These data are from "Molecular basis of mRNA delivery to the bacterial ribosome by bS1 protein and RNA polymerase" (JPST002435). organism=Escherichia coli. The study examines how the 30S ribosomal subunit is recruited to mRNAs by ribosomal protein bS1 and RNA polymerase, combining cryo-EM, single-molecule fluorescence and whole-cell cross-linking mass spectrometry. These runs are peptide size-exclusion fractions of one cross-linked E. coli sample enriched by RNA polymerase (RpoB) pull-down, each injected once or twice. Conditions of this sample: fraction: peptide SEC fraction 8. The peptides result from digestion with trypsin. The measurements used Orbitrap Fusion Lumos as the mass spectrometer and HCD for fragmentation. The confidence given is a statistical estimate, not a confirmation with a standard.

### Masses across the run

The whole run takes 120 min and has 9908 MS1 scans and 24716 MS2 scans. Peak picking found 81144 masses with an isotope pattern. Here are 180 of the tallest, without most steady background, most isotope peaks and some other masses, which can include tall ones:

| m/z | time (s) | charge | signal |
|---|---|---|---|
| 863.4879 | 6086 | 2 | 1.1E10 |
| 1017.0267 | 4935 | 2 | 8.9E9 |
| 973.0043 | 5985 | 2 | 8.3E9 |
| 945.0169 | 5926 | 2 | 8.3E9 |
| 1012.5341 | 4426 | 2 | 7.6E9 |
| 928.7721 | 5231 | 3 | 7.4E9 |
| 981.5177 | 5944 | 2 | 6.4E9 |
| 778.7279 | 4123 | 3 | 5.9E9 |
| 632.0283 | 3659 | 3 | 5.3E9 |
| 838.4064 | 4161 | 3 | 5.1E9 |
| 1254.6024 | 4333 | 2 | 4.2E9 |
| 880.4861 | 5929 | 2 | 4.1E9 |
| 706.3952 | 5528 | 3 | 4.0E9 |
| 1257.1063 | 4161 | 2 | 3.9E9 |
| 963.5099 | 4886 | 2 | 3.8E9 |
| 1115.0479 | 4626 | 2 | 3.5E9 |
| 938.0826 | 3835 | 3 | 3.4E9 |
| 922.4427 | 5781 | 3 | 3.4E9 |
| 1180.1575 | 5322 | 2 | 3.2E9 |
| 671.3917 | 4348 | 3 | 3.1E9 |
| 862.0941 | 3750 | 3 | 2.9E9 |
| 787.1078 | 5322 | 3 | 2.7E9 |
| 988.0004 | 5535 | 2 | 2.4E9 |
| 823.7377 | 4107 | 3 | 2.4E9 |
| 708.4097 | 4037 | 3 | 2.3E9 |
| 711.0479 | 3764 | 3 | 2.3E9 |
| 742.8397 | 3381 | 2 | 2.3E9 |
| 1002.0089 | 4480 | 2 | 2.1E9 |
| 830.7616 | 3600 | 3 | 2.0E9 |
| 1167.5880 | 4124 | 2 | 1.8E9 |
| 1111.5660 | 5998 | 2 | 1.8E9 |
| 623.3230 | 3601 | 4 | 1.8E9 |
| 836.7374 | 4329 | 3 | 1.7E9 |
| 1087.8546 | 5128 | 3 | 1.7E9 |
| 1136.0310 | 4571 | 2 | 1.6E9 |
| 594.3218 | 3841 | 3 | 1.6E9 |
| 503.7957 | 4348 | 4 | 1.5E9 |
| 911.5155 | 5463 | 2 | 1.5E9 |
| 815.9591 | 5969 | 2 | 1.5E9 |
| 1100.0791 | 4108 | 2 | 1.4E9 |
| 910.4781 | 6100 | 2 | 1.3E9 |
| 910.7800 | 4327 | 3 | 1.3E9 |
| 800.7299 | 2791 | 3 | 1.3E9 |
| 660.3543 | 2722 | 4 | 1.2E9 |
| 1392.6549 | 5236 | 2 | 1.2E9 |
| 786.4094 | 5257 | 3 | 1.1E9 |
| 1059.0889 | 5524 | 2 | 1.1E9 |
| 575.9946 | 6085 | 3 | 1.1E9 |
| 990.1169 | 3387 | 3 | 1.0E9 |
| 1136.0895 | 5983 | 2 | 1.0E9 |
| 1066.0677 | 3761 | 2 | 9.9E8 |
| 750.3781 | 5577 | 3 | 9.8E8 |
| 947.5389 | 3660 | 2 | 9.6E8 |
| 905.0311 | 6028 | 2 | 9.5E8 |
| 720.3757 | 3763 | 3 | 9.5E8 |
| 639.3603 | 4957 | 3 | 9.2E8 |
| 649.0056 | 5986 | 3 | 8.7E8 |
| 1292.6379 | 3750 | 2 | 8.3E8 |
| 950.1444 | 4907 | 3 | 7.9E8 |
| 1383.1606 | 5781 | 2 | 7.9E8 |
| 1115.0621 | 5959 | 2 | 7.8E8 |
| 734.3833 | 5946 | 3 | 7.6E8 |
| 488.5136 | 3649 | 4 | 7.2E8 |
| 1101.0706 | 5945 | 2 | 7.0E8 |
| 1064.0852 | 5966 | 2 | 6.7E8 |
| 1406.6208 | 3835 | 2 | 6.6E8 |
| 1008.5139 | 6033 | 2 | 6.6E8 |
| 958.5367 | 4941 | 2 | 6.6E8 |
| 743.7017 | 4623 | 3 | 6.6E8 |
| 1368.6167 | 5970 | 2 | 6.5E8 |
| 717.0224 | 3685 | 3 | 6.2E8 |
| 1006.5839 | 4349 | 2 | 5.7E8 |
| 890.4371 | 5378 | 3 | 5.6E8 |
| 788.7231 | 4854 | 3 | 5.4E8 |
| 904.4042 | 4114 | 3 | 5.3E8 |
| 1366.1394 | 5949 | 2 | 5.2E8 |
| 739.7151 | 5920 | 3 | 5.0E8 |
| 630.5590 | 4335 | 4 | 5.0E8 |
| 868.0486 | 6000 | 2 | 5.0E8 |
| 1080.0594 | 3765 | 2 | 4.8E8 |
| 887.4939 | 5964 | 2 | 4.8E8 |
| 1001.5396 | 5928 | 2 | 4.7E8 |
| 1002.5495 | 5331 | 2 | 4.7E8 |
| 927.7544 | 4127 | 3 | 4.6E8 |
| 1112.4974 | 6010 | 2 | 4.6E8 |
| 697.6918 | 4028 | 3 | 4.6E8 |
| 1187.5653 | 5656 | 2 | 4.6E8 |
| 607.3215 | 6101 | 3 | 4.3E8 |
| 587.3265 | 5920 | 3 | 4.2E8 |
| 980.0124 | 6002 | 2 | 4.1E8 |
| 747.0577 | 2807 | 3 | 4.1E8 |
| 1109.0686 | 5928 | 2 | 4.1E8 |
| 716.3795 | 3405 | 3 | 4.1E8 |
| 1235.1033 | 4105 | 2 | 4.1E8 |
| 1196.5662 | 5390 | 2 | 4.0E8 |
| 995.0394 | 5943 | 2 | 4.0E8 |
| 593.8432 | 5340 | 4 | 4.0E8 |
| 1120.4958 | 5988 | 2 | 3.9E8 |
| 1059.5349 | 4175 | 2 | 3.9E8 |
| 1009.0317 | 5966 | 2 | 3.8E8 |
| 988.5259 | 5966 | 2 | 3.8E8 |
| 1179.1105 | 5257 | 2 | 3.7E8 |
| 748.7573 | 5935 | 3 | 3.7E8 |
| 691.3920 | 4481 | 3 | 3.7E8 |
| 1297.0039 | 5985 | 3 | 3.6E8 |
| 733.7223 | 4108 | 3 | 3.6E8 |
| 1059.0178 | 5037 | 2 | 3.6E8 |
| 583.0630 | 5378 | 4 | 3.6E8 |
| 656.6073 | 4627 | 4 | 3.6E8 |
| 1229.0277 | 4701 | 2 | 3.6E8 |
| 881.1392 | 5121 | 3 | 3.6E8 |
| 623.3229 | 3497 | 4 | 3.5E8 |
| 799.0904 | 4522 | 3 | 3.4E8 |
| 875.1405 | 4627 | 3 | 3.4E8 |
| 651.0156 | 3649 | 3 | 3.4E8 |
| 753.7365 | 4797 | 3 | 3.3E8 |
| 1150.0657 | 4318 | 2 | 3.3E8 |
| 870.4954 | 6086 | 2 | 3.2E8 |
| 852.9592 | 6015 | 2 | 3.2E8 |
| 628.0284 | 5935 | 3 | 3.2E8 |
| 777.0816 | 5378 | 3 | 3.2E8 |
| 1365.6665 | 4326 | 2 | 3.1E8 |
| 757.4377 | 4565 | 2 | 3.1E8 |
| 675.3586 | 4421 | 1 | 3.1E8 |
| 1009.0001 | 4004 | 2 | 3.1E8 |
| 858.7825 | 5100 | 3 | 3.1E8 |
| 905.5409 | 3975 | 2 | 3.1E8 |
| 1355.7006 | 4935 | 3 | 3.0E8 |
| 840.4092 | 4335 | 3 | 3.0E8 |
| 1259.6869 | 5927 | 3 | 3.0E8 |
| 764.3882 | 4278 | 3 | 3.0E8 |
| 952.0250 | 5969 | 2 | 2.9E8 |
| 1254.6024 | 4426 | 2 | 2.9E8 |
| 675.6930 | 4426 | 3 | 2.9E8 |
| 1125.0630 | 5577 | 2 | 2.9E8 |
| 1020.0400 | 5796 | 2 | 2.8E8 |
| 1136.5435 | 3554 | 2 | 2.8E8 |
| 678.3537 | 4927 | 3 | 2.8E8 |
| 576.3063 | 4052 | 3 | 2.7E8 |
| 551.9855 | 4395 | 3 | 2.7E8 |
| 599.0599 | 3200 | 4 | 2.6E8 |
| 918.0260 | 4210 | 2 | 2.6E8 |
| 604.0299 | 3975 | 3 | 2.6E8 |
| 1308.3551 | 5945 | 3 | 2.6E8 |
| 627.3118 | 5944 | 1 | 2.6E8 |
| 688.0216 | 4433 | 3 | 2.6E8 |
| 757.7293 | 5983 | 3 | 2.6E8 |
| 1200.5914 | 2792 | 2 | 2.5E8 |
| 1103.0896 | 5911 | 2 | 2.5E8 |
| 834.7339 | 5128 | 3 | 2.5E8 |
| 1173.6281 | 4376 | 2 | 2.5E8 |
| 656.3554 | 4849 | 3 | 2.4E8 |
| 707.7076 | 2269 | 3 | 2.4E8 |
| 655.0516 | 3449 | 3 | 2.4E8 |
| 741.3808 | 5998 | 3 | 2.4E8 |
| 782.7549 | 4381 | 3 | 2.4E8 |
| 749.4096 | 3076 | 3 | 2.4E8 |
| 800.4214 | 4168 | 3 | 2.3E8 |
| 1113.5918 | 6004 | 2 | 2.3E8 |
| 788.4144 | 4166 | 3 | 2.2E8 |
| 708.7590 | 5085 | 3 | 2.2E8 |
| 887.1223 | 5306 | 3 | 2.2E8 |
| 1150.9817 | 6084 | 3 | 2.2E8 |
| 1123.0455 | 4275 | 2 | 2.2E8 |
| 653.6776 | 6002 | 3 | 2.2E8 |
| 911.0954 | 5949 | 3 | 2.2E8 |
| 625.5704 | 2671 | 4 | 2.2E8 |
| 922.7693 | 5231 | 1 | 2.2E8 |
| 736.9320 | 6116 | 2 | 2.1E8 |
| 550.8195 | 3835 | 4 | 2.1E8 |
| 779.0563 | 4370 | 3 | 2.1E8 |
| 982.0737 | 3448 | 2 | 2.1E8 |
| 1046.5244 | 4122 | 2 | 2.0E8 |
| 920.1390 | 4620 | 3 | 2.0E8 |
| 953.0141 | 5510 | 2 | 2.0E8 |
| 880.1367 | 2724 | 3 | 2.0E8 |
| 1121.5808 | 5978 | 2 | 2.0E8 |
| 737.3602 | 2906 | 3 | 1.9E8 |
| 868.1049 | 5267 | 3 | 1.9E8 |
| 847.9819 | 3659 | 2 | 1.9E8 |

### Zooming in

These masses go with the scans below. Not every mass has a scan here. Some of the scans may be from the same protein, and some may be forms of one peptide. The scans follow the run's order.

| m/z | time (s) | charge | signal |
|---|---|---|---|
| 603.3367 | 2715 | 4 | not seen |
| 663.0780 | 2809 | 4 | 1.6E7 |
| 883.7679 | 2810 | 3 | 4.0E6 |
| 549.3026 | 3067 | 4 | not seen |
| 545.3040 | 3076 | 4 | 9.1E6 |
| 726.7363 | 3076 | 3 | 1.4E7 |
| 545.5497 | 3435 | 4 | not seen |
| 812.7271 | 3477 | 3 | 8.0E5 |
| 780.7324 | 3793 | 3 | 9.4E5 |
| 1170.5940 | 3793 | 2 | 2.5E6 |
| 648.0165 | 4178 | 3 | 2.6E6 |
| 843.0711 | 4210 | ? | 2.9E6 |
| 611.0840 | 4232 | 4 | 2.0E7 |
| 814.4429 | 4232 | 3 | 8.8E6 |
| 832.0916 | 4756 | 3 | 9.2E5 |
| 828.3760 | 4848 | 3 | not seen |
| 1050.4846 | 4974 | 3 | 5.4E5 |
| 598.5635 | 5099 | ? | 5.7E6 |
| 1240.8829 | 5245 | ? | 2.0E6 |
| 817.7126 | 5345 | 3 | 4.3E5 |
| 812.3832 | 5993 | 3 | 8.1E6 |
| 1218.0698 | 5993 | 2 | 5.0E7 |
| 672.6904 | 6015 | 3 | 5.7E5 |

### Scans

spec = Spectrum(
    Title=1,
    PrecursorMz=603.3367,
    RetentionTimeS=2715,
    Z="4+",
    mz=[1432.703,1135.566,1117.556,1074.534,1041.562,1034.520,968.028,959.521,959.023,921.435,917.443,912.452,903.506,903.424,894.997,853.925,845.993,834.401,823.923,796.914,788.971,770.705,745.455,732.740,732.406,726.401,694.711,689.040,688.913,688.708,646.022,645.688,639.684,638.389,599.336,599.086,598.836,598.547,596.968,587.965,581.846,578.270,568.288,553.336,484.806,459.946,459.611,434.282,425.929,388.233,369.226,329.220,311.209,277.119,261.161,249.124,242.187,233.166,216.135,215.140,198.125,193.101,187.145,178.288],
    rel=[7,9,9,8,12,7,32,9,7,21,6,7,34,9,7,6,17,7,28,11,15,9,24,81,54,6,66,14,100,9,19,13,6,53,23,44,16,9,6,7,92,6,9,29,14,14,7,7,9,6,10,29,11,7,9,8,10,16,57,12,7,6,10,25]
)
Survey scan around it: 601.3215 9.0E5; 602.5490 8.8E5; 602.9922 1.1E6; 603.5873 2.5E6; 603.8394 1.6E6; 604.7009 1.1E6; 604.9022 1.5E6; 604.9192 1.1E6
Assigned peaks:
m/z 434.28: y7++
m/z 484.81: y8++ +T
m/z 553.34: y9++ +H
m/z 369.23: y9+++
m/z 581.85: y10++ +G
m/z 388.23: y10+++
m/z 638.39: y11++ +I
m/z 425.93: y11+++
m/z 688.91: y12++ +T
m/z 459.61: y12+++
m/z 745.46: y13++ +L
m/z 788.97: y14++ +S
m/z 845.99: y15++ +N
m/z 903.51: y16++ +D
m/z 968.03: y17++ +E
m/z 645.69: y17+++
m/z 1041.56: y18++ +F
m/z 694.71: y18+++
m/z 732.41: y19+++ +I
m/z 216.14: b2+ +SK
m/z 329.22: b3+ +I
m/z 834.40: b7+
m/z 921.44: b8+ +S
m/z 1034.52: b9+ +L
m/z 1135.57: b10+ +T
m/z 568.29: b10++
m/z 895.00: y16-NH3++
m/z 959.02: y17-H2O++
m/z 959.52: y17-NH3++
m/z 198.13: b2-H2O+
m/z 311.21: b3-H2O+
m/z 903.42: b8-H2O+
m/z 1117.56: b10-H2O+
m/z 598.84: parent-H2O++++
m/z 599.09: parent-NH3++++
m/z 187.15: int(LT-CO)
m/z 215.14: int(LT)
m/z 233.17: int(IF-CO)
m/z 242.19: int(KI)
m/z 249.12: int(FE-CO)
m/z 261.16: int(IF)
m/z 277.12: int(FE)
m/z 599.34: parent-NH3++++ iso1
m/z 646.02: y17+++ iso1
m/z 732.74: y19+++ iso1
Sequences that fit:
  SKIFEDNSLTIGHTPLVRLNR, 99%
Protein: Cysteine synthase A (cysK, P0ABK6)

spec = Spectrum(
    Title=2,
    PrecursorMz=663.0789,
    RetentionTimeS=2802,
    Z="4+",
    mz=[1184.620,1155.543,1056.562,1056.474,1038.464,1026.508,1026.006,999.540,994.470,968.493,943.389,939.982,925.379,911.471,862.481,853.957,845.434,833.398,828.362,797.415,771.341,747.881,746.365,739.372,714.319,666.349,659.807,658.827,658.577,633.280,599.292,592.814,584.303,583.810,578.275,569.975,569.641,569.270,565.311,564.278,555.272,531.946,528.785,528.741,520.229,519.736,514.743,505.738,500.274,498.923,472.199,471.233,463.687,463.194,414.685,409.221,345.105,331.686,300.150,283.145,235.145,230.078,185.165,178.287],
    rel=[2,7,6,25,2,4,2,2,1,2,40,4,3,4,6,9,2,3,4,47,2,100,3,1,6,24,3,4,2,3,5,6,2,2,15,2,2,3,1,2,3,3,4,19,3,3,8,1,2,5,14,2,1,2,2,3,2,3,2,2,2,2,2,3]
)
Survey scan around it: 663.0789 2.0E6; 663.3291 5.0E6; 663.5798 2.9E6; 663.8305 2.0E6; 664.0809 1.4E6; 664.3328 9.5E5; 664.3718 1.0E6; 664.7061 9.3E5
Assigned peaks:
m/z 409.22: y3+ +YAR
m/z 565.31: y5+ +GV
m/z 331.69: y6++ +P
m/z 862.48: y8+ +IS
m/z 999.54: y9+ +H
m/z 500.27: y9++
m/z 1056.56: y10+ +G
m/z 528.79: y10++
m/z 1184.62: y11+ +Q
m/z 592.81: y11++
m/z 666.35: y12++ +F
m/z 747.88: y13++ +Y
m/z 498.92: y13+++
m/z 797.42: y14++ +V
m/z 531.95: y14+++
m/z 853.96: y15++ +L
m/z 569.64: y15+++
m/z 911.47: y16++ +D
m/z 939.98: y17++ +G
m/z 968.49: y18++ +G
m/z 1026.01: y19++ +D
m/z 471.23: b4+
m/z 599.29: b5+ +Q
m/z 300.15: b5++
m/z 714.32: b6+ +D
m/z 771.34: b7+ +G
m/z 828.36: b8+ +G
m/z 414.69: b8++
m/z 943.39: b9+ +D
m/z 472.20: b9++
m/z 1056.47: b10+ +L
m/z 528.74: b10++
m/z 1155.54: b11+ +V
m/z 578.28: b11++
m/z 659.81: b12++ +Y
m/z 994.47: b18++
m/z 583.81: y11-H2O++
m/z 584.30: y11-NH3++
m/z 739.37: y13-NH3++
m/z 925.38: b9-H2O+
m/z 463.19: b9-H2O++
m/z 463.69: b9-NH3++
m/z 1038.46: b10-H2O+
m/z 519.74: b10-H2O++
m/z 520.23: b10-NH3++
m/z 569.27: b11-H2O++
m/z 658.58: parent-H2O++++
m/z 658.83: parent-NH3++++
m/z 230.08: int(DGG)
m/z 345.11: int(DGGD)
m/z 569.98: y15+++ iso1
m/z 1026.51: y19++ iso1
Sequences that fit:
  ARNEQDGGDLVYFQGHISPGVYAR, 99%
Protein: Pyruvate dehydrogenase E1 component (aceE, P0AFG9)

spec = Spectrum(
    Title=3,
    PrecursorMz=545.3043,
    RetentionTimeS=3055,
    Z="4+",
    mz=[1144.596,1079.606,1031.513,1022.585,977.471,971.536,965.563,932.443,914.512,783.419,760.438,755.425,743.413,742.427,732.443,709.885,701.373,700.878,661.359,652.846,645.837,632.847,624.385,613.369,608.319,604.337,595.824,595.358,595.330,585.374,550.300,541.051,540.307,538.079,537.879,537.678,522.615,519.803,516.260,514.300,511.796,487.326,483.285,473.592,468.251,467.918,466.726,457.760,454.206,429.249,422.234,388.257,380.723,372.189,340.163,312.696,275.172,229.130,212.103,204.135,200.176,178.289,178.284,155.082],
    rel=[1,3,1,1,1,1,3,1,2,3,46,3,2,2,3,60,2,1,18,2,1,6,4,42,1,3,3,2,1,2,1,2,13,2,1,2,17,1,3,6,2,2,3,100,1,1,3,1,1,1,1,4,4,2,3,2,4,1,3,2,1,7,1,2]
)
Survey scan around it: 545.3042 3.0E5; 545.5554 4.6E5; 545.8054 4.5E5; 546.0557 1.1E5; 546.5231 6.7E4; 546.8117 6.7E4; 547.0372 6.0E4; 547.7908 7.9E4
Assigned peaks:
m/z 204.14: y2+ +GK
m/z 275.17: y3+ +A
m/z 388.26: y4+ +I
m/z 487.33: y5+ +V
m/z 624.39: y6+ +H
m/z 312.70: y6++
m/z 755.43: y7+ +M
m/z 965.56: y9+ +PL
m/z 483.29: y9++
m/z 1022.59: y10+ +G
m/z 511.80: y10++
m/z 1079.61: y11+ +G
m/z 540.31: y11++
m/z 604.34: y12++ +Q
m/z 632.85: y13++ +G
m/z 422.23: y13+++
m/z 661.36: y14++ +G
m/z 709.89: y15++ +P
m/z 473.59: y15+++
m/z 783.42: y16++ +F
m/z 522.62: y16+++
m/z 514.30: b5+
m/z 613.37: b6+ +V
m/z 760.44: b7+ +F
m/z 380.72: b7++
m/z 429.25: b8++ +P
m/z 914.51: b9+ +G
m/z 457.76: b9++
m/z 971.54: b10+ +G
m/z 550.30: b11++ +Q
m/z 595.82: y12-NH3++
m/z 652.85: y14-NH3++
m/z 701.37: y15-NH3++
m/z 595.36: b6-H2O+
m/z 742.43: b7-H2O+
m/z 743.41: b7-NH3+
m/z 585.37: a6+
m/z 732.44: a7+
m/z 541.05: parent-NH3++++
m/z 155.08: int(PG)
m/z 212.10: int(PGG)
m/z 340.16: int(PGGQ)
m/z 372.19: int(NSAV)
m/z 454.21: int(PGGQGG)
Sequences that fit:
  KLNSAVFPGGQGGPLMHVIAGK, 99%
Protein: Serine hydroxymethyltransferase (glyA, Q8XA55)

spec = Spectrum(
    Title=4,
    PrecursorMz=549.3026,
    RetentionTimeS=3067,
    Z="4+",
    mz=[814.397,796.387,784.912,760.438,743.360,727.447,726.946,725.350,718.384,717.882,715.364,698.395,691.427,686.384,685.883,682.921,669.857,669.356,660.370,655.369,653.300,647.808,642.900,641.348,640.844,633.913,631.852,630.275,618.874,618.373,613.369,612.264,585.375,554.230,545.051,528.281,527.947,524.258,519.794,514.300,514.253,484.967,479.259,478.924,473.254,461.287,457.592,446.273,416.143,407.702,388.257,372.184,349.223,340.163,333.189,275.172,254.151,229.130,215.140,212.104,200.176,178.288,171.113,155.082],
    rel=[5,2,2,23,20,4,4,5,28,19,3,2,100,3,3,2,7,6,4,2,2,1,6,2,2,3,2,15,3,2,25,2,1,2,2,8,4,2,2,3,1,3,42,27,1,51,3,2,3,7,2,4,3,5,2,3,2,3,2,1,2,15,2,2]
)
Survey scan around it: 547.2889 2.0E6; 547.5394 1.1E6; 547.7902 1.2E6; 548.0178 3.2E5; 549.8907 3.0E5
Compared with scan 3, this peptide measures about 15.99 Da heavier. The peaks in common include that scan's b5+, b6+, b7+, y3+ and y4+. Moved by the same mass, divided by the ion's charge: that scan's y10++ to 519.79, y13++ to 640.84, y14++ to 669.36, y15++ to 717.88, y15+++ to 478.92.
Assigned peaks:
m/z 275.17: y3+ +AGK
m/z 388.26: y4+ +I
m/z 519.79: y10++
m/z 640.84: y13++ +GQG
m/z 669.36: y14++ +G
m/z 717.88: y15++ +P
m/z 478.92: y15+++
m/z 527.95: y16+++ +F
m/z 514.30: b5+
m/z 613.37: b6+ +V
m/z 760.44: b7+ +F
m/z 685.88: y15-CH4SO++
m/z 585.38: a6+
m/z 545.05: parent-NH3++++
m/z 212.10: int(PGG)
m/z 340.16: int(PGGQ)
m/z 479.26: y15+++ iso1
m/z 528.28: y16+++ iso1
m/z 641.35: y13++ iso1
m/z 669.86: y14++ iso1
m/z 686.38: y15-CH4SO++ iso1
m/z 718.38: y15++ iso1
Sequences that fit:
  KLNSAVFPGGQGGPLM[Oxidation]HVIAGK, 90%
Protein: Serine hydroxymethyltransferase (glyA, Q8XA55)

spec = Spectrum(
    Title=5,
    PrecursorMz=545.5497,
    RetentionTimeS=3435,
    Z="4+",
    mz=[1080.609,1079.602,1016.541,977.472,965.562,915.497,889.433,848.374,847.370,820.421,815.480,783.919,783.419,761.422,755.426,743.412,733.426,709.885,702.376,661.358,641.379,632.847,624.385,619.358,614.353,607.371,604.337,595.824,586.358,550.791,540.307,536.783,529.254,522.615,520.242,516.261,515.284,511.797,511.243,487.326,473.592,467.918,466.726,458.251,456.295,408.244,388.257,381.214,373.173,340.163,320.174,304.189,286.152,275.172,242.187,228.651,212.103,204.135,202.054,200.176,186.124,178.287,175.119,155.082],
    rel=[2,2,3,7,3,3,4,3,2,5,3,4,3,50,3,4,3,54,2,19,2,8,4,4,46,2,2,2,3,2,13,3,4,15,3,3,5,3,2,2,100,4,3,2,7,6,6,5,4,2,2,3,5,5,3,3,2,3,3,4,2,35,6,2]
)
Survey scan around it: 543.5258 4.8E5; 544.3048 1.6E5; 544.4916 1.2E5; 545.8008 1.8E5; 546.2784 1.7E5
Compared with scan 3, this peptide measures about 0.98 Da heavier. Shared peaks include that scan's y11++, y12++, y13++, y14++, y15++, y15+++, y16++ and y16+++. Moved by the same mass, divided by the ion's charge: that scan's b5+ to 515.28, b6+ to 614.35, b7+ to 761.42, b7++ to 381.21, b9+ to 915.50.
Assigned peaks:
m/z 204.14: y2+ +GK
m/z 275.17: y3+ +A
m/z 388.26: y4+ +I
m/z 487.33: y5+ +V
m/z 624.39: y6+ +H
m/z 755.43: y7+ +M
m/z 965.56: y9+ +PL
m/z 511.80: y10++ +G
m/z 1079.60: y11+ +G
m/z 540.31: y11++
m/z 604.34: y12++ +Q
m/z 632.85: y13++ +G
m/z 661.36: y14++ +G
m/z 709.89: y15++ +P
m/z 473.59: y15+++
m/z 783.42: y16++ +F
m/z 522.62: y16+++
m/z 242.19: b2+ +KL
m/z 515.28: b5+ +N[Deamidated]SA
m/z 614.35: b6+ +V
m/z 761.42: b7+ +F
m/z 381.21: b7++
m/z 915.50: b9+ +PG
m/z 458.25: b9++
m/z 550.79: b11++ +GQ
m/z 186.12: y2-H2O+
m/z 595.82: y12-NH3++
m/z 743.41: b7-H2O+
m/z 586.36: a6+
m/z 733.43: a7+
m/z 155.08: int(PG)
m/z 212.10: int(PGG)
m/z 340.16: int(PGGQ)
m/z 373.17: int(N[Deamidated]SAV)
m/z 783.92: y16++ iso1
m/z 1080.61: y11+ iso1
Sequences that fit:
  KLN[Deamidated]SAVFPGGQGGPLMHVIAGK, 95%
Protein: Serine hydroxymethyltransferase (glyA, Q8XA55)

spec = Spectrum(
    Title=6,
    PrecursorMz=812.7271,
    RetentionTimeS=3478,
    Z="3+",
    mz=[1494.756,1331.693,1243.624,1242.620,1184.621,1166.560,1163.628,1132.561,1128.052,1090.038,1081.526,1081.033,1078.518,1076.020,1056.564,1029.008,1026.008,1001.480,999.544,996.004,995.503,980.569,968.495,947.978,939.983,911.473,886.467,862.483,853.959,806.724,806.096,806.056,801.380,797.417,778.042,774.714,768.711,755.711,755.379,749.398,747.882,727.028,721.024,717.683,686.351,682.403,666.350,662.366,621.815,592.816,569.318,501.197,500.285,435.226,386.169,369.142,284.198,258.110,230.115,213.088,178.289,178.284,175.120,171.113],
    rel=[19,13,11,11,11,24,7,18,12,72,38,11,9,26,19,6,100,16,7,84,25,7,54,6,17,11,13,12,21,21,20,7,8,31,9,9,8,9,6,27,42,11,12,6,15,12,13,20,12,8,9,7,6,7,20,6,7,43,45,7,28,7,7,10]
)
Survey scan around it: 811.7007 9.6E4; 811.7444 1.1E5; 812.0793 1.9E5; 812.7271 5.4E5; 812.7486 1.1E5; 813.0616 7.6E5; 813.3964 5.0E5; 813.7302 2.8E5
Relative to scan 2, the neutral mass is about 213.13 Da lighter. Shared peaks include that scan's y12++, y13++, y14++, y15++, y16++, y17++, y18++ and y19++. Shifted by that mass: scan 2's b4+ to 258.11 (b2+ here), b5+ to 386.17 (b3+ here), b6+ to 501.20 (b4+ here).
Assigned peaks:
m/z 175.12: y1+ +R
m/z 662.37: y6+
m/z 749.40: y7+ +S
m/z 862.48: y8+ +I
m/z 999.54: y9+ +H
m/z 1056.56: y10+ +G
m/z 1184.62: y11+ +Q
m/z 592.82: y11++
m/z 1331.69: y12+ +F
m/z 666.35: y12++
m/z 1494.76: y13+ +Y
m/z 747.88: y13++
m/z 797.42: y14++ +V
m/z 853.96: y15++ +L
m/z 911.47: y16++ +D
m/z 939.98: y17++ +G
m/z 968.50: y18++ +G
m/z 1026.01: y19++ +D
m/z 1090.04: y20++ +Q
m/z 727.03: y20+++
m/z 774.71: y21+++ +E[Methyl]
m/z 258.11: b2+ +NE[Methyl]
m/z 386.17: b3+ +Q
m/z 501.20: b4+ +D
m/z 1081.03: y20-H2O++
m/z 1081.53: y20-NH3++
m/z 369.14: b3-NH3+
m/z 230.12: a2+
m/z 806.72: parent-H2O+++
Sequences that fit:
  NE[Methyl]QDGGDLVYFQGHISPGVYAR, 90%
Protein: Pyruvate dehydrogenase E1 component (aceE, P0AFG9)

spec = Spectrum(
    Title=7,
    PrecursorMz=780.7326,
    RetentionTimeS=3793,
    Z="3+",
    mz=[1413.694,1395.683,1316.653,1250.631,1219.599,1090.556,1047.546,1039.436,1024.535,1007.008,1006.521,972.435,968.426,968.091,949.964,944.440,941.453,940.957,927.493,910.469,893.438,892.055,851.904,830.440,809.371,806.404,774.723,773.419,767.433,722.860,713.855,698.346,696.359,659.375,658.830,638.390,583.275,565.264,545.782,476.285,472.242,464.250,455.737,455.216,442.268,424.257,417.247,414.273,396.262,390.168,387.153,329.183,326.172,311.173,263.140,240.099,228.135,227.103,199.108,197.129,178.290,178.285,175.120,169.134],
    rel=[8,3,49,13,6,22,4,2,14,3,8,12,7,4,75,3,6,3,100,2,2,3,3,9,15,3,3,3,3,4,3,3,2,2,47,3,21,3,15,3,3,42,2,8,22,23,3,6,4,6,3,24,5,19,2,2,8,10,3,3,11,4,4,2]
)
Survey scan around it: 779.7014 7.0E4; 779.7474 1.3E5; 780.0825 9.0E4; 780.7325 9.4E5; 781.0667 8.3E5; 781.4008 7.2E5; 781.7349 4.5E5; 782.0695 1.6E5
Assigned peaks:
m/z 175.12: y1+ +R
m/z 417.25: y3+ +LE
m/z 659.38: y5+ +LE
m/z 773.42: y6+ +N
m/z 830.44: y7+ +G
m/z 927.49: y8+ +P
m/z 464.25: y8++
m/z 1090.56: y9+ +Y
m/z 545.78: y9++
m/z 1219.60: y10+ +E
m/z 1316.65: y11+ +P
m/z 658.83: y11++
m/z 722.86: y12++ +Q
m/z 851.90: y14++ +EE
m/z 949.96: y16++ +PV
m/z 228.14: b2+ +IN
m/z 329.18: b3+ +T
m/z 442.27: b4+ +I
m/z 638.39: b6+ +PV
m/z 767.43: b7+ +E
m/z 1024.54: b9+ +EQ
m/z 1250.63: b11+ +PE
m/z 1413.69: b12+ +Y
m/z 910.47: y8-NH3+
m/z 455.74: y8-NH3++
m/z 713.86: y12-H2O++
m/z 940.96: y16-H2O++
m/z 941.45: y16-NH3++
m/z 311.17: b3-H2O+
m/z 424.26: b4-H2O+
m/z 1395.68: b12-H2O+
m/z 414.27: a4+
m/z 774.72: parent-H2O+++
m/z 169.13: int(PV-CO)
m/z 197.13: int(PV)
m/z 199.11: int(PE-CO)
m/z 227.10: int(PE)
m/z 326.17: int(PVE)
m/z 387.15: int(EEQ)
m/z 390.17: int(PEY)
m/z 455.22: int(PVEE)
m/z 583.28: int(PVEEQ)
Sequences that fit:
  INTIPVEEQPEYPGNLELER, 99%
Protein: Pyruvate dehydrogenase E1 component (aceE, P0AFG9)

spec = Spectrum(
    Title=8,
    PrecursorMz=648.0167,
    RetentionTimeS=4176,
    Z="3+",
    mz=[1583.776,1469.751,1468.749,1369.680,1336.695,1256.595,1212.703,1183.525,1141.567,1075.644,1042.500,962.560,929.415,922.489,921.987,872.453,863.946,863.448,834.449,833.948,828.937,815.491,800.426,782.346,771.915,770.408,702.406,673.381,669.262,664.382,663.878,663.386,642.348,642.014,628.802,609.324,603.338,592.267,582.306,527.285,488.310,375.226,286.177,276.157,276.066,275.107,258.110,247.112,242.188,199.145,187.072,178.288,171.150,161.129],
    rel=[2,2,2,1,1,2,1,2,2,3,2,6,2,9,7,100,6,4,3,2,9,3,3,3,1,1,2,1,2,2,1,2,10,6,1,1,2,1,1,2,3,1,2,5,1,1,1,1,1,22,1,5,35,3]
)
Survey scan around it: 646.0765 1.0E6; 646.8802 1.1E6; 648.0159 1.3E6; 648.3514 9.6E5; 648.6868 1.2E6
Assigned peaks: none made
Sequences that fit: unidentified

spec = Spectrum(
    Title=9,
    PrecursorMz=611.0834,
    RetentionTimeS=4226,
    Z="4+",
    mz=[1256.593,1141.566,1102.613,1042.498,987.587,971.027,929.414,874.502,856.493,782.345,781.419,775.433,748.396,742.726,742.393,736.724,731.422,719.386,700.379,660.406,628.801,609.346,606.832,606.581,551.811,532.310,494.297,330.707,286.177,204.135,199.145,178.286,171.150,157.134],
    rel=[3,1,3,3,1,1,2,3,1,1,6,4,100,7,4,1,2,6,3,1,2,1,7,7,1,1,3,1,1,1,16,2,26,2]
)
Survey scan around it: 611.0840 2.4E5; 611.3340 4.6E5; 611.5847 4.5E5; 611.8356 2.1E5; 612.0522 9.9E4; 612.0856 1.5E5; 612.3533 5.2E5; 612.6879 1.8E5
Assigned peaks:
m/z 204.14: y2+ +GK
m/z 532.31: y5+ +NLT
m/z 660.41: y6+ +K
m/z 330.71: y6++
m/z 775.43: y7+ +D
m/z 874.50: y8+ +V
m/z 987.59: y9+ +L
m/z 494.30: y9++
m/z 1102.61: y10+ +D
m/z 551.81: y10++
m/z 731.42: y13++ +FLV
m/z 856.49: y15++ +HL
m/z 609.35: y16+++ +N
m/z 971.03: y17++ +D
m/z 700.38: y19+++ +GT
m/z 719.39: y20+++ +G
m/z 748.40: y21+++ +S
m/z 781.42: y22+++ +V
m/z 199.15: b2+ +VV
m/z 286.18: b3+ +S
m/z 171.15: a2+
m/z 606.58: parent-H2O++++
m/z 606.83: parent-NH3++++
Sequences that fit:
  VVSGGTDNHLFLVDLVDKNLTGK, 99%
Protein: Serine hydroxymethyltransferase (glyA, Q8XA55)

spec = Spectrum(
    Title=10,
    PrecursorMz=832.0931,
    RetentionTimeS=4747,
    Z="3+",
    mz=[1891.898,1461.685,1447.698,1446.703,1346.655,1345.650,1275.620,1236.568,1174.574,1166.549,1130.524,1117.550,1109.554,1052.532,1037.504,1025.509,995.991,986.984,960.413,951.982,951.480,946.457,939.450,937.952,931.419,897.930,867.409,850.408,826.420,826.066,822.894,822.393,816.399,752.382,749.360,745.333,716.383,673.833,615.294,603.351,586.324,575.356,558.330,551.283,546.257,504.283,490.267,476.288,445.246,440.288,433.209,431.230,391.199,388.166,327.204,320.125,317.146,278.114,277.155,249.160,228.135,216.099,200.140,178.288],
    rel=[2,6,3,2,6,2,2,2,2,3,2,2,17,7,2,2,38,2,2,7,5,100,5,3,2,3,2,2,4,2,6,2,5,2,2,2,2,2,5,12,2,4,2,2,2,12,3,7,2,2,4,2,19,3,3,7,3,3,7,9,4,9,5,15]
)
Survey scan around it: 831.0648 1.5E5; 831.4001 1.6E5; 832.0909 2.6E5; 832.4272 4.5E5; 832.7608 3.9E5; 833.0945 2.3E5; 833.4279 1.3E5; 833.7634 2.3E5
Assigned peaks:
m/z 752.38: y6+
m/z 867.41: y7+ +D
m/z 1117.55: y9+ +HI
m/z 1174.57: y10+ +G
m/z 1275.62: y11+ +T
m/z 1346.66: y12+ +A
m/z 673.83: y12++
m/z 1461.69: y13+ +D
m/z 816.40: y15++ +GI
m/z 897.93: y16++ +Y
m/z 1891.90: y17+ +P
m/z 946.46: y17++
m/z 995.99: y18++ +V
m/z 1052.53: y19++ +I
m/z 1109.55: y20++ +N
m/z 277.16: b2+ +LY
m/z 391.20: b3+ +N
m/z 504.28: b4+ +I
m/z 603.35: b5+ +V
m/z 937.95: y17-NH3++
m/z 986.98: y18-H2O++
m/z 586.32: b5-NH3+
m/z 1037.50: b19-H2O++
m/z 249.16: a2+
m/z 476.29: a4+
m/z 575.36: a5+
m/z 826.42: parent-NH3+++
m/z 200.14: int(NI-CO)
m/z 228.14: int(NI)
m/z 278.11: int(YN)
m/z 327.20: int(NIV)
m/z 431.23: int(PYGI)
m/z 490.27: int(YNIV)
m/z 546.26: int(PYGID)
Sequences that fit:
  LYNIVPYGIDATGHIDYADLE[Methyl]K, 60%
  LYNIVPYGIDATGHIDYAD[Methyl]LEK, 25%
The doubt is over which residue is modified.
Protein: Serine hydroxymethyltransferase (glyA, Q8XA55)

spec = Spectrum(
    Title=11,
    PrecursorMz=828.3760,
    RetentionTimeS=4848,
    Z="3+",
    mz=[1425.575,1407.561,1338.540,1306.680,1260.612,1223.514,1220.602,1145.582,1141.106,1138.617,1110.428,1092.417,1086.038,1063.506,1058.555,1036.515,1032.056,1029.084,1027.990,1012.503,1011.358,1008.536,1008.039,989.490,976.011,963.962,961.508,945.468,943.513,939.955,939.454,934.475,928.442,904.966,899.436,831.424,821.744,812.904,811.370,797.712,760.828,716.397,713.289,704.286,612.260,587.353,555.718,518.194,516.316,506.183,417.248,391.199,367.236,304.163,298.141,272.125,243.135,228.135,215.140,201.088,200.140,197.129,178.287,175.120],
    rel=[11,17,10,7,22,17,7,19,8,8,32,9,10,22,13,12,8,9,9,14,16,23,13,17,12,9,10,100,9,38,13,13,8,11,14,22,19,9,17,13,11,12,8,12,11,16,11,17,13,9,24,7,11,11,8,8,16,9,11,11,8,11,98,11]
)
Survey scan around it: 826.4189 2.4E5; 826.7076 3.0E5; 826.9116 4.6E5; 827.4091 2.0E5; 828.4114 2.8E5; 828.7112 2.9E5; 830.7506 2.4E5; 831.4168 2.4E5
Assigned peaks:
m/z 175.12: y1+ +R
m/z 304.16: y2+ +E
m/z 417.25: y3+ +I
m/z 516.32: y4+ +V
m/z 587.35: y5+ +A
m/z 716.40: y6+ +E
m/z 831.42: y7+ +D
m/z 945.47: y8+ +N
m/z 1058.56: y9+ +I
m/z 1145.58: y10+ +S
m/z 1260.61: y11+ +D
m/z 243.14: b2+ +EL
m/z 1011.36: b8+
m/z 1110.43: b9+ +V
m/z 1223.51: b10+ +L
m/z 1338.54: b11+ +D
m/z 1425.58: b12+ +S
m/z 928.44: y8-NH3+
m/z 1092.42: b9-H2O+
m/z 1407.56: b12-H2O+
m/z 215.14: a2+
m/z 200.14: int(IN-CO)
m/z 201.09: int(EA)
m/z 228.14: int(IN)
Sequences that fit:
  ELAGW[Dioxidation]M[Oxidation]C[Carbamidomethyl]DVLDSINDEAVIER, 85%
Protein: Serine hydroxymethyltransferase (glyA, Q8XA55)

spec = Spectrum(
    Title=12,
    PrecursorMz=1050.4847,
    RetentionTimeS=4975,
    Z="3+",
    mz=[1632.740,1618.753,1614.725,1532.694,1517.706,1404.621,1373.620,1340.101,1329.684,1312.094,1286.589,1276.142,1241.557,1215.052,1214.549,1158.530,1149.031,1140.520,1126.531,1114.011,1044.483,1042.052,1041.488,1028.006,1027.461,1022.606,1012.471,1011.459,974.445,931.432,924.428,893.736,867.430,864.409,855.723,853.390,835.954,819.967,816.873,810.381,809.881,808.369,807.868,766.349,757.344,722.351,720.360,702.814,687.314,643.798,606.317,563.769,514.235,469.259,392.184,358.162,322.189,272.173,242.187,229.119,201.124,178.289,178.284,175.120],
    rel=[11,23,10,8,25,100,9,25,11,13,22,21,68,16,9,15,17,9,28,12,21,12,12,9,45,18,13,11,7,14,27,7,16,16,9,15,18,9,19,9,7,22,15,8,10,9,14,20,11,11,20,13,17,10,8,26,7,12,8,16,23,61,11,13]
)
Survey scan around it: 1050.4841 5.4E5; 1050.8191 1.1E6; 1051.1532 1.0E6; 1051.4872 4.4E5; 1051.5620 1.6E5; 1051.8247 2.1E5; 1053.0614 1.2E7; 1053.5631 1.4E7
Assigned peaks:
m/z 175.12: y1+ +R
m/z 322.19: y2+ +F
m/z 469.26: y3+ +F
m/z 606.32: y4+ +H
m/z 720.36: y5+ +N
m/z 867.43: y6+ +F
m/z 1027.46: y7+ +C[Carbamidomethyl]
m/z 514.24: y7++
m/z 1126.53: y8+ +V
m/z 563.77: y8++
m/z 1241.56: y9+ +D
m/z 1404.62: y10+ +Y
m/z 702.81: y10++
m/z 1517.71: y11+ +I
m/z 1618.75: y12+ +T
m/z 809.88: y12++
m/z 1149.03: y19++
m/z 1214.55: y20++ +M
m/z 1340.10: y23++ +GGH
m/z 931.43: y24+++ +L
m/z 974.45: y25+++ +E
m/z 229.12: b2+ +DL
m/z 358.16: b3+ +E
m/z 722.35: b7+
m/z 853.39: b8+ +M
m/z 924.43: b9+ +A
m/z 1011.46: b10+ +S
m/z 1158.53: b11+ +F
m/z 1286.59: b12+ +Q
m/z 643.80: b12++
m/z 1373.62: b13+ +S
m/z 687.31: b13++
m/z 766.35: b15++ +SA
m/z 1632.74: b16+ +T
m/z 816.87: b16++
m/z 1140.52: b11-H2O+
m/z 757.34: b15-H2O++
m/z 1614.73: b16-H2O+
m/z 807.87: b16-H2O++
m/z 864.41: b17-H2O++
m/z 201.12: a2+
m/z 1044.48: parent-H2O+++
m/z 392.18: int(IYD)
m/z 808.37: b16-H2O++ iso1
m/z 810.38: y12++ iso1
m/z 1012.47: b10+ iso1
m/z 1215.05: y20++ iso1
Sequences that fit:
  DLELGGHMASFQSSATIYDVC[Carbamidomethyl]FNHFFR, 99%
Protein: Pyruvate dehydrogenase E1 component (aceE, P0AFG9)

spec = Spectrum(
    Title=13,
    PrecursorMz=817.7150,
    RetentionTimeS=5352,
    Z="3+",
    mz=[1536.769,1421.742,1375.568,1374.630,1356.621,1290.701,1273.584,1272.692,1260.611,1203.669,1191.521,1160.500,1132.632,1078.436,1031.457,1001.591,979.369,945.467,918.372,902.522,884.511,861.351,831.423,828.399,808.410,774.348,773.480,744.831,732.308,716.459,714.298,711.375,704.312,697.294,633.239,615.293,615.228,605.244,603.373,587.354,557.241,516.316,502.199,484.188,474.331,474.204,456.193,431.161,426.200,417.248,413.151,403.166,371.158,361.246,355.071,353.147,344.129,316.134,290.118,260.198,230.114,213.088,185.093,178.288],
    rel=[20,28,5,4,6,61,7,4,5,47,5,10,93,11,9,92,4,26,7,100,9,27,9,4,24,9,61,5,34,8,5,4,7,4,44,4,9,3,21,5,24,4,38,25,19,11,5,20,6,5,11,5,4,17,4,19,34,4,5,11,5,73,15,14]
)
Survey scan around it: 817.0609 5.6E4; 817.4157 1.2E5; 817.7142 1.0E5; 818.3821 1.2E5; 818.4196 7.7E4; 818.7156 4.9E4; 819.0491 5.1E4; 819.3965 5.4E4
Against scan 11, the neutral mass is about 31.98 Da lighter. Shared peaks include that scan's y3+, y4+, y5+, y7+, y8+ and y11+. Shifted by that mass: scan 11's b8+ to 979.37, b9+ to 1078.44, b10+ to 1191.52.
Assigned peaks:
m/z 417.25: y3+ +IER
m/z 516.32: y4+ +V
m/z 587.35: y5+ +A
m/z 831.42: y7+ +DE
m/z 945.47: y8+ +N
m/z 1260.61: y11+ +DSI
m/z 704.31: b6+
m/z 979.37: b8+ +C[Carbamidomethyl]D
m/z 1078.44: b9+ +V
m/z 1191.52: b10+ +L
m/z 1375.57: b12-H2O+
Sequences that fit:
  ELAGWM[Oxidation]C[Carbamidomethyl]DVLDSINDEAVIER, 90%
Protein: Serine hydroxymethyltransferase (glyA, Q8XA55)

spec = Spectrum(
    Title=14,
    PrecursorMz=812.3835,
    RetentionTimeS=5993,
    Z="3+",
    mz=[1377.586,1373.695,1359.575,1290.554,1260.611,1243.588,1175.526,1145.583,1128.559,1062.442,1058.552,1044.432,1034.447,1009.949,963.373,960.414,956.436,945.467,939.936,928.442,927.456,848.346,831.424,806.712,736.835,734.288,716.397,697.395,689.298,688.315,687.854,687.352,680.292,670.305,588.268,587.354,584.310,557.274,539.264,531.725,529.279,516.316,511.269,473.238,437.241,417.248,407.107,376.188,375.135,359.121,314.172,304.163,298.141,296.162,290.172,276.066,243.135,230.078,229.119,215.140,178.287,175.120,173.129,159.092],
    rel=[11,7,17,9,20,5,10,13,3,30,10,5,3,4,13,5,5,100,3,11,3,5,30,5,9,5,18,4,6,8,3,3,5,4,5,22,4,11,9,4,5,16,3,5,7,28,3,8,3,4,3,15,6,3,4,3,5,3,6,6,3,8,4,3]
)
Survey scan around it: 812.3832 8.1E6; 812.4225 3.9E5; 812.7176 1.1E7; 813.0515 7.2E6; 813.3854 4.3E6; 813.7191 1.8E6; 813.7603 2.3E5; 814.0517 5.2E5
Against scan 13, this peptide measures about 15.99 Da lighter. Shared peaks include scan 13's y3+, y4+, y5+, y7+, y8+ and y11+. Shifted by that mass: scan 13's b6+ to 688.32, b8+ to 963.37, b9+ to 1062.44, b10+ to 1175.53.
Assigned peaks:
m/z 175.12: y1+ +R
m/z 304.16: y2+ +E
m/z 417.25: y3+ +I
m/z 516.32: y4+ +V
m/z 587.35: y5+ +A
m/z 716.40: y6+ +E
m/z 831.42: y7+ +D
m/z 945.47: y8+ +N
m/z 473.24: y8++
m/z 1058.55: y9+ +I
m/z 1145.58: y10+ +S
m/z 1260.61: y11+ +D
m/z 1373.70: y12+ +L
m/z 687.35: y12++
m/z 939.94: y16++
m/z 243.14: b2+ +EL
m/z 314.17: b3+ +A
m/z 557.27: b5+ +GW
m/z 688.32: b6+ +M
m/z 848.35: b7+ +C[Carbamidomethyl]
m/z 963.37: b8+ +D
m/z 1062.44: b9+ +V
m/z 1175.53: b10+ +L
m/z 1290.55: b11+ +D
m/z 1377.59: b12+ +S
m/z 927.46: y8-H2O+
m/z 928.44: y8-NH3+
m/z 1128.56: y10-NH3+
m/z 1243.59: y11-NH3+
m/z 296.16: b3-H2O+
m/z 539.26: b5-H2O+
m/z 670.31: b6-H2O+
m/z 1044.43: b9-H2O+
m/z 1359.58: b12-H2O+
m/z 215.14: a2+
m/z 529.28: a5+
m/z 1034.45: a9+
m/z 806.71: parent-NH3+++
m/z 229.12: int(LD)
m/z 230.08: int(ND)
m/z 276.07: int(C[Carbamidomethyl]D)
m/z 359.12: int(NDE)
m/z 375.14: int(C[Carbamidomethyl]DV)
m/z 407.11: int(MC[Carbamidomethyl]D)
m/z 159.09: imm W
m/z 687.85: y12++ iso1
Sequences that fit:
  ELAGWMC[Carbamidomethyl]DVLDSINDEAVIER, 99%
Protein: Serine hydroxymethyltransferase (glyA, Q8XA55)

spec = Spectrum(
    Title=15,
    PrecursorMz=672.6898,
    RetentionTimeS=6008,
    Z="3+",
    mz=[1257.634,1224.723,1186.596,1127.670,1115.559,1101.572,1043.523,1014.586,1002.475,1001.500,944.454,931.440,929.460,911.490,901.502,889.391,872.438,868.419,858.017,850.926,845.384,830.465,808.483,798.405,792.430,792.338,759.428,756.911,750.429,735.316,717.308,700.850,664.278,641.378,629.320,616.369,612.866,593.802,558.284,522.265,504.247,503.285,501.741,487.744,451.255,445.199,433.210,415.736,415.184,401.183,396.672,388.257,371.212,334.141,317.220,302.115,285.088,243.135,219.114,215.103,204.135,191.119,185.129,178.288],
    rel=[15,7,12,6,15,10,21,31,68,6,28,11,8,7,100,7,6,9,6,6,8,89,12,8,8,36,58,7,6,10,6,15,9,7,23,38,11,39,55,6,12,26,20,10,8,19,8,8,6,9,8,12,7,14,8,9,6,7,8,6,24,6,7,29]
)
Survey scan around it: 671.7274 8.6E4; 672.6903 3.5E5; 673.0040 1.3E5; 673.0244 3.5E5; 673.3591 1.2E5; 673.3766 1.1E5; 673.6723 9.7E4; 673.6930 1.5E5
Assigned peaks: none made
Sequences that fit: no reliable match

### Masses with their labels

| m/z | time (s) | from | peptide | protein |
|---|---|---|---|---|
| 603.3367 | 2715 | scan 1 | SKIFEDNSLTIGHTPLVRLNR | cysK |
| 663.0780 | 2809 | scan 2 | ARNEQDGGDLVYFQGHISPGVYAR | aceE |
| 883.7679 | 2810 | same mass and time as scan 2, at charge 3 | ARNEQDGGDLVYFQGHISPGVYAR | aceE |
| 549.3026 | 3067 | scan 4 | KLNSAVFPGGQGGPLM[Oxidation]HVIAGK | glyA |
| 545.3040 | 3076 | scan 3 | KLNSAVFPGGQGGPLMHVIAGK | glyA |
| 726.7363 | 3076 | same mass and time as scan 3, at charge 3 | KLNSAVFPGGQGGPLMHVIAGK | glyA |
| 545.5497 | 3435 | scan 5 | KLN[Deamidated]SAVFPGGQGGPLMHVIAGK | glyA |
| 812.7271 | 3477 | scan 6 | NE[Methyl]QDGGDLVYFQGHISPGVYAR | aceE |
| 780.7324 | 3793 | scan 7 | INTIPVEEQPEYPGNLELER | aceE |
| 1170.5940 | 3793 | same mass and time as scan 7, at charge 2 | INTIPVEEQPEYPGNLELER | aceE |
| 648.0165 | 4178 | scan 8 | unknown | - |
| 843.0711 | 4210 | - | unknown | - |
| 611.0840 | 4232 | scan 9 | VVSGGTDNHLFLVDLVDKNLTGK | glyA |
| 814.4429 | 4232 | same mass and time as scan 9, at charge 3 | VVSGGTDNHLFLVDLVDKNLTGK | glyA |
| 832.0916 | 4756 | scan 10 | LYNIVPYGIDATGHIDYADLE[Methyl]K (site uncertain) | glyA |
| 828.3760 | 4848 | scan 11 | ELAGW[Dioxidation]M[Oxidation]C[Carbamidomethyl]DVLDSINDEAVIER | glyA |
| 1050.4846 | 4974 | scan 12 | DLELGGHMASFQSSATIYDVC[Carbamidomethyl]FNHFFR | aceE |
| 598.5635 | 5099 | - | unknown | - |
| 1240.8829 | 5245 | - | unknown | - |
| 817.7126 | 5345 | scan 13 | ELAGWM[Oxidation]C[Carbamidomethyl]DVLDSINDEAVIER | glyA |
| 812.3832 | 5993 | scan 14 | ELAGWMC[Carbamidomethyl]DVLDSINDEAVIER | glyA |
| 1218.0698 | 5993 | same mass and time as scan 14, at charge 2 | ELAGWMC[Carbamidomethyl]DVLDSINDEAVIER | glyA |
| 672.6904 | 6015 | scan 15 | unknown | - |

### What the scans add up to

- Scans 2, 6, 7 and 12: 4 peptides of Pyruvate dehydrogenase E1 component (aceE, P0AFG9). These scans cover residues 61-80 and 101-151 of its 887 residues.
- Scans 3, 4, 5, 9, 10, 11, 13 and 14: 4 peptides of Serine hydroxymethyltransferase (glyA, Q8XA55). These scans cover residues 139-160, 251-272, 309-331 and 381-401 of its 417 residues.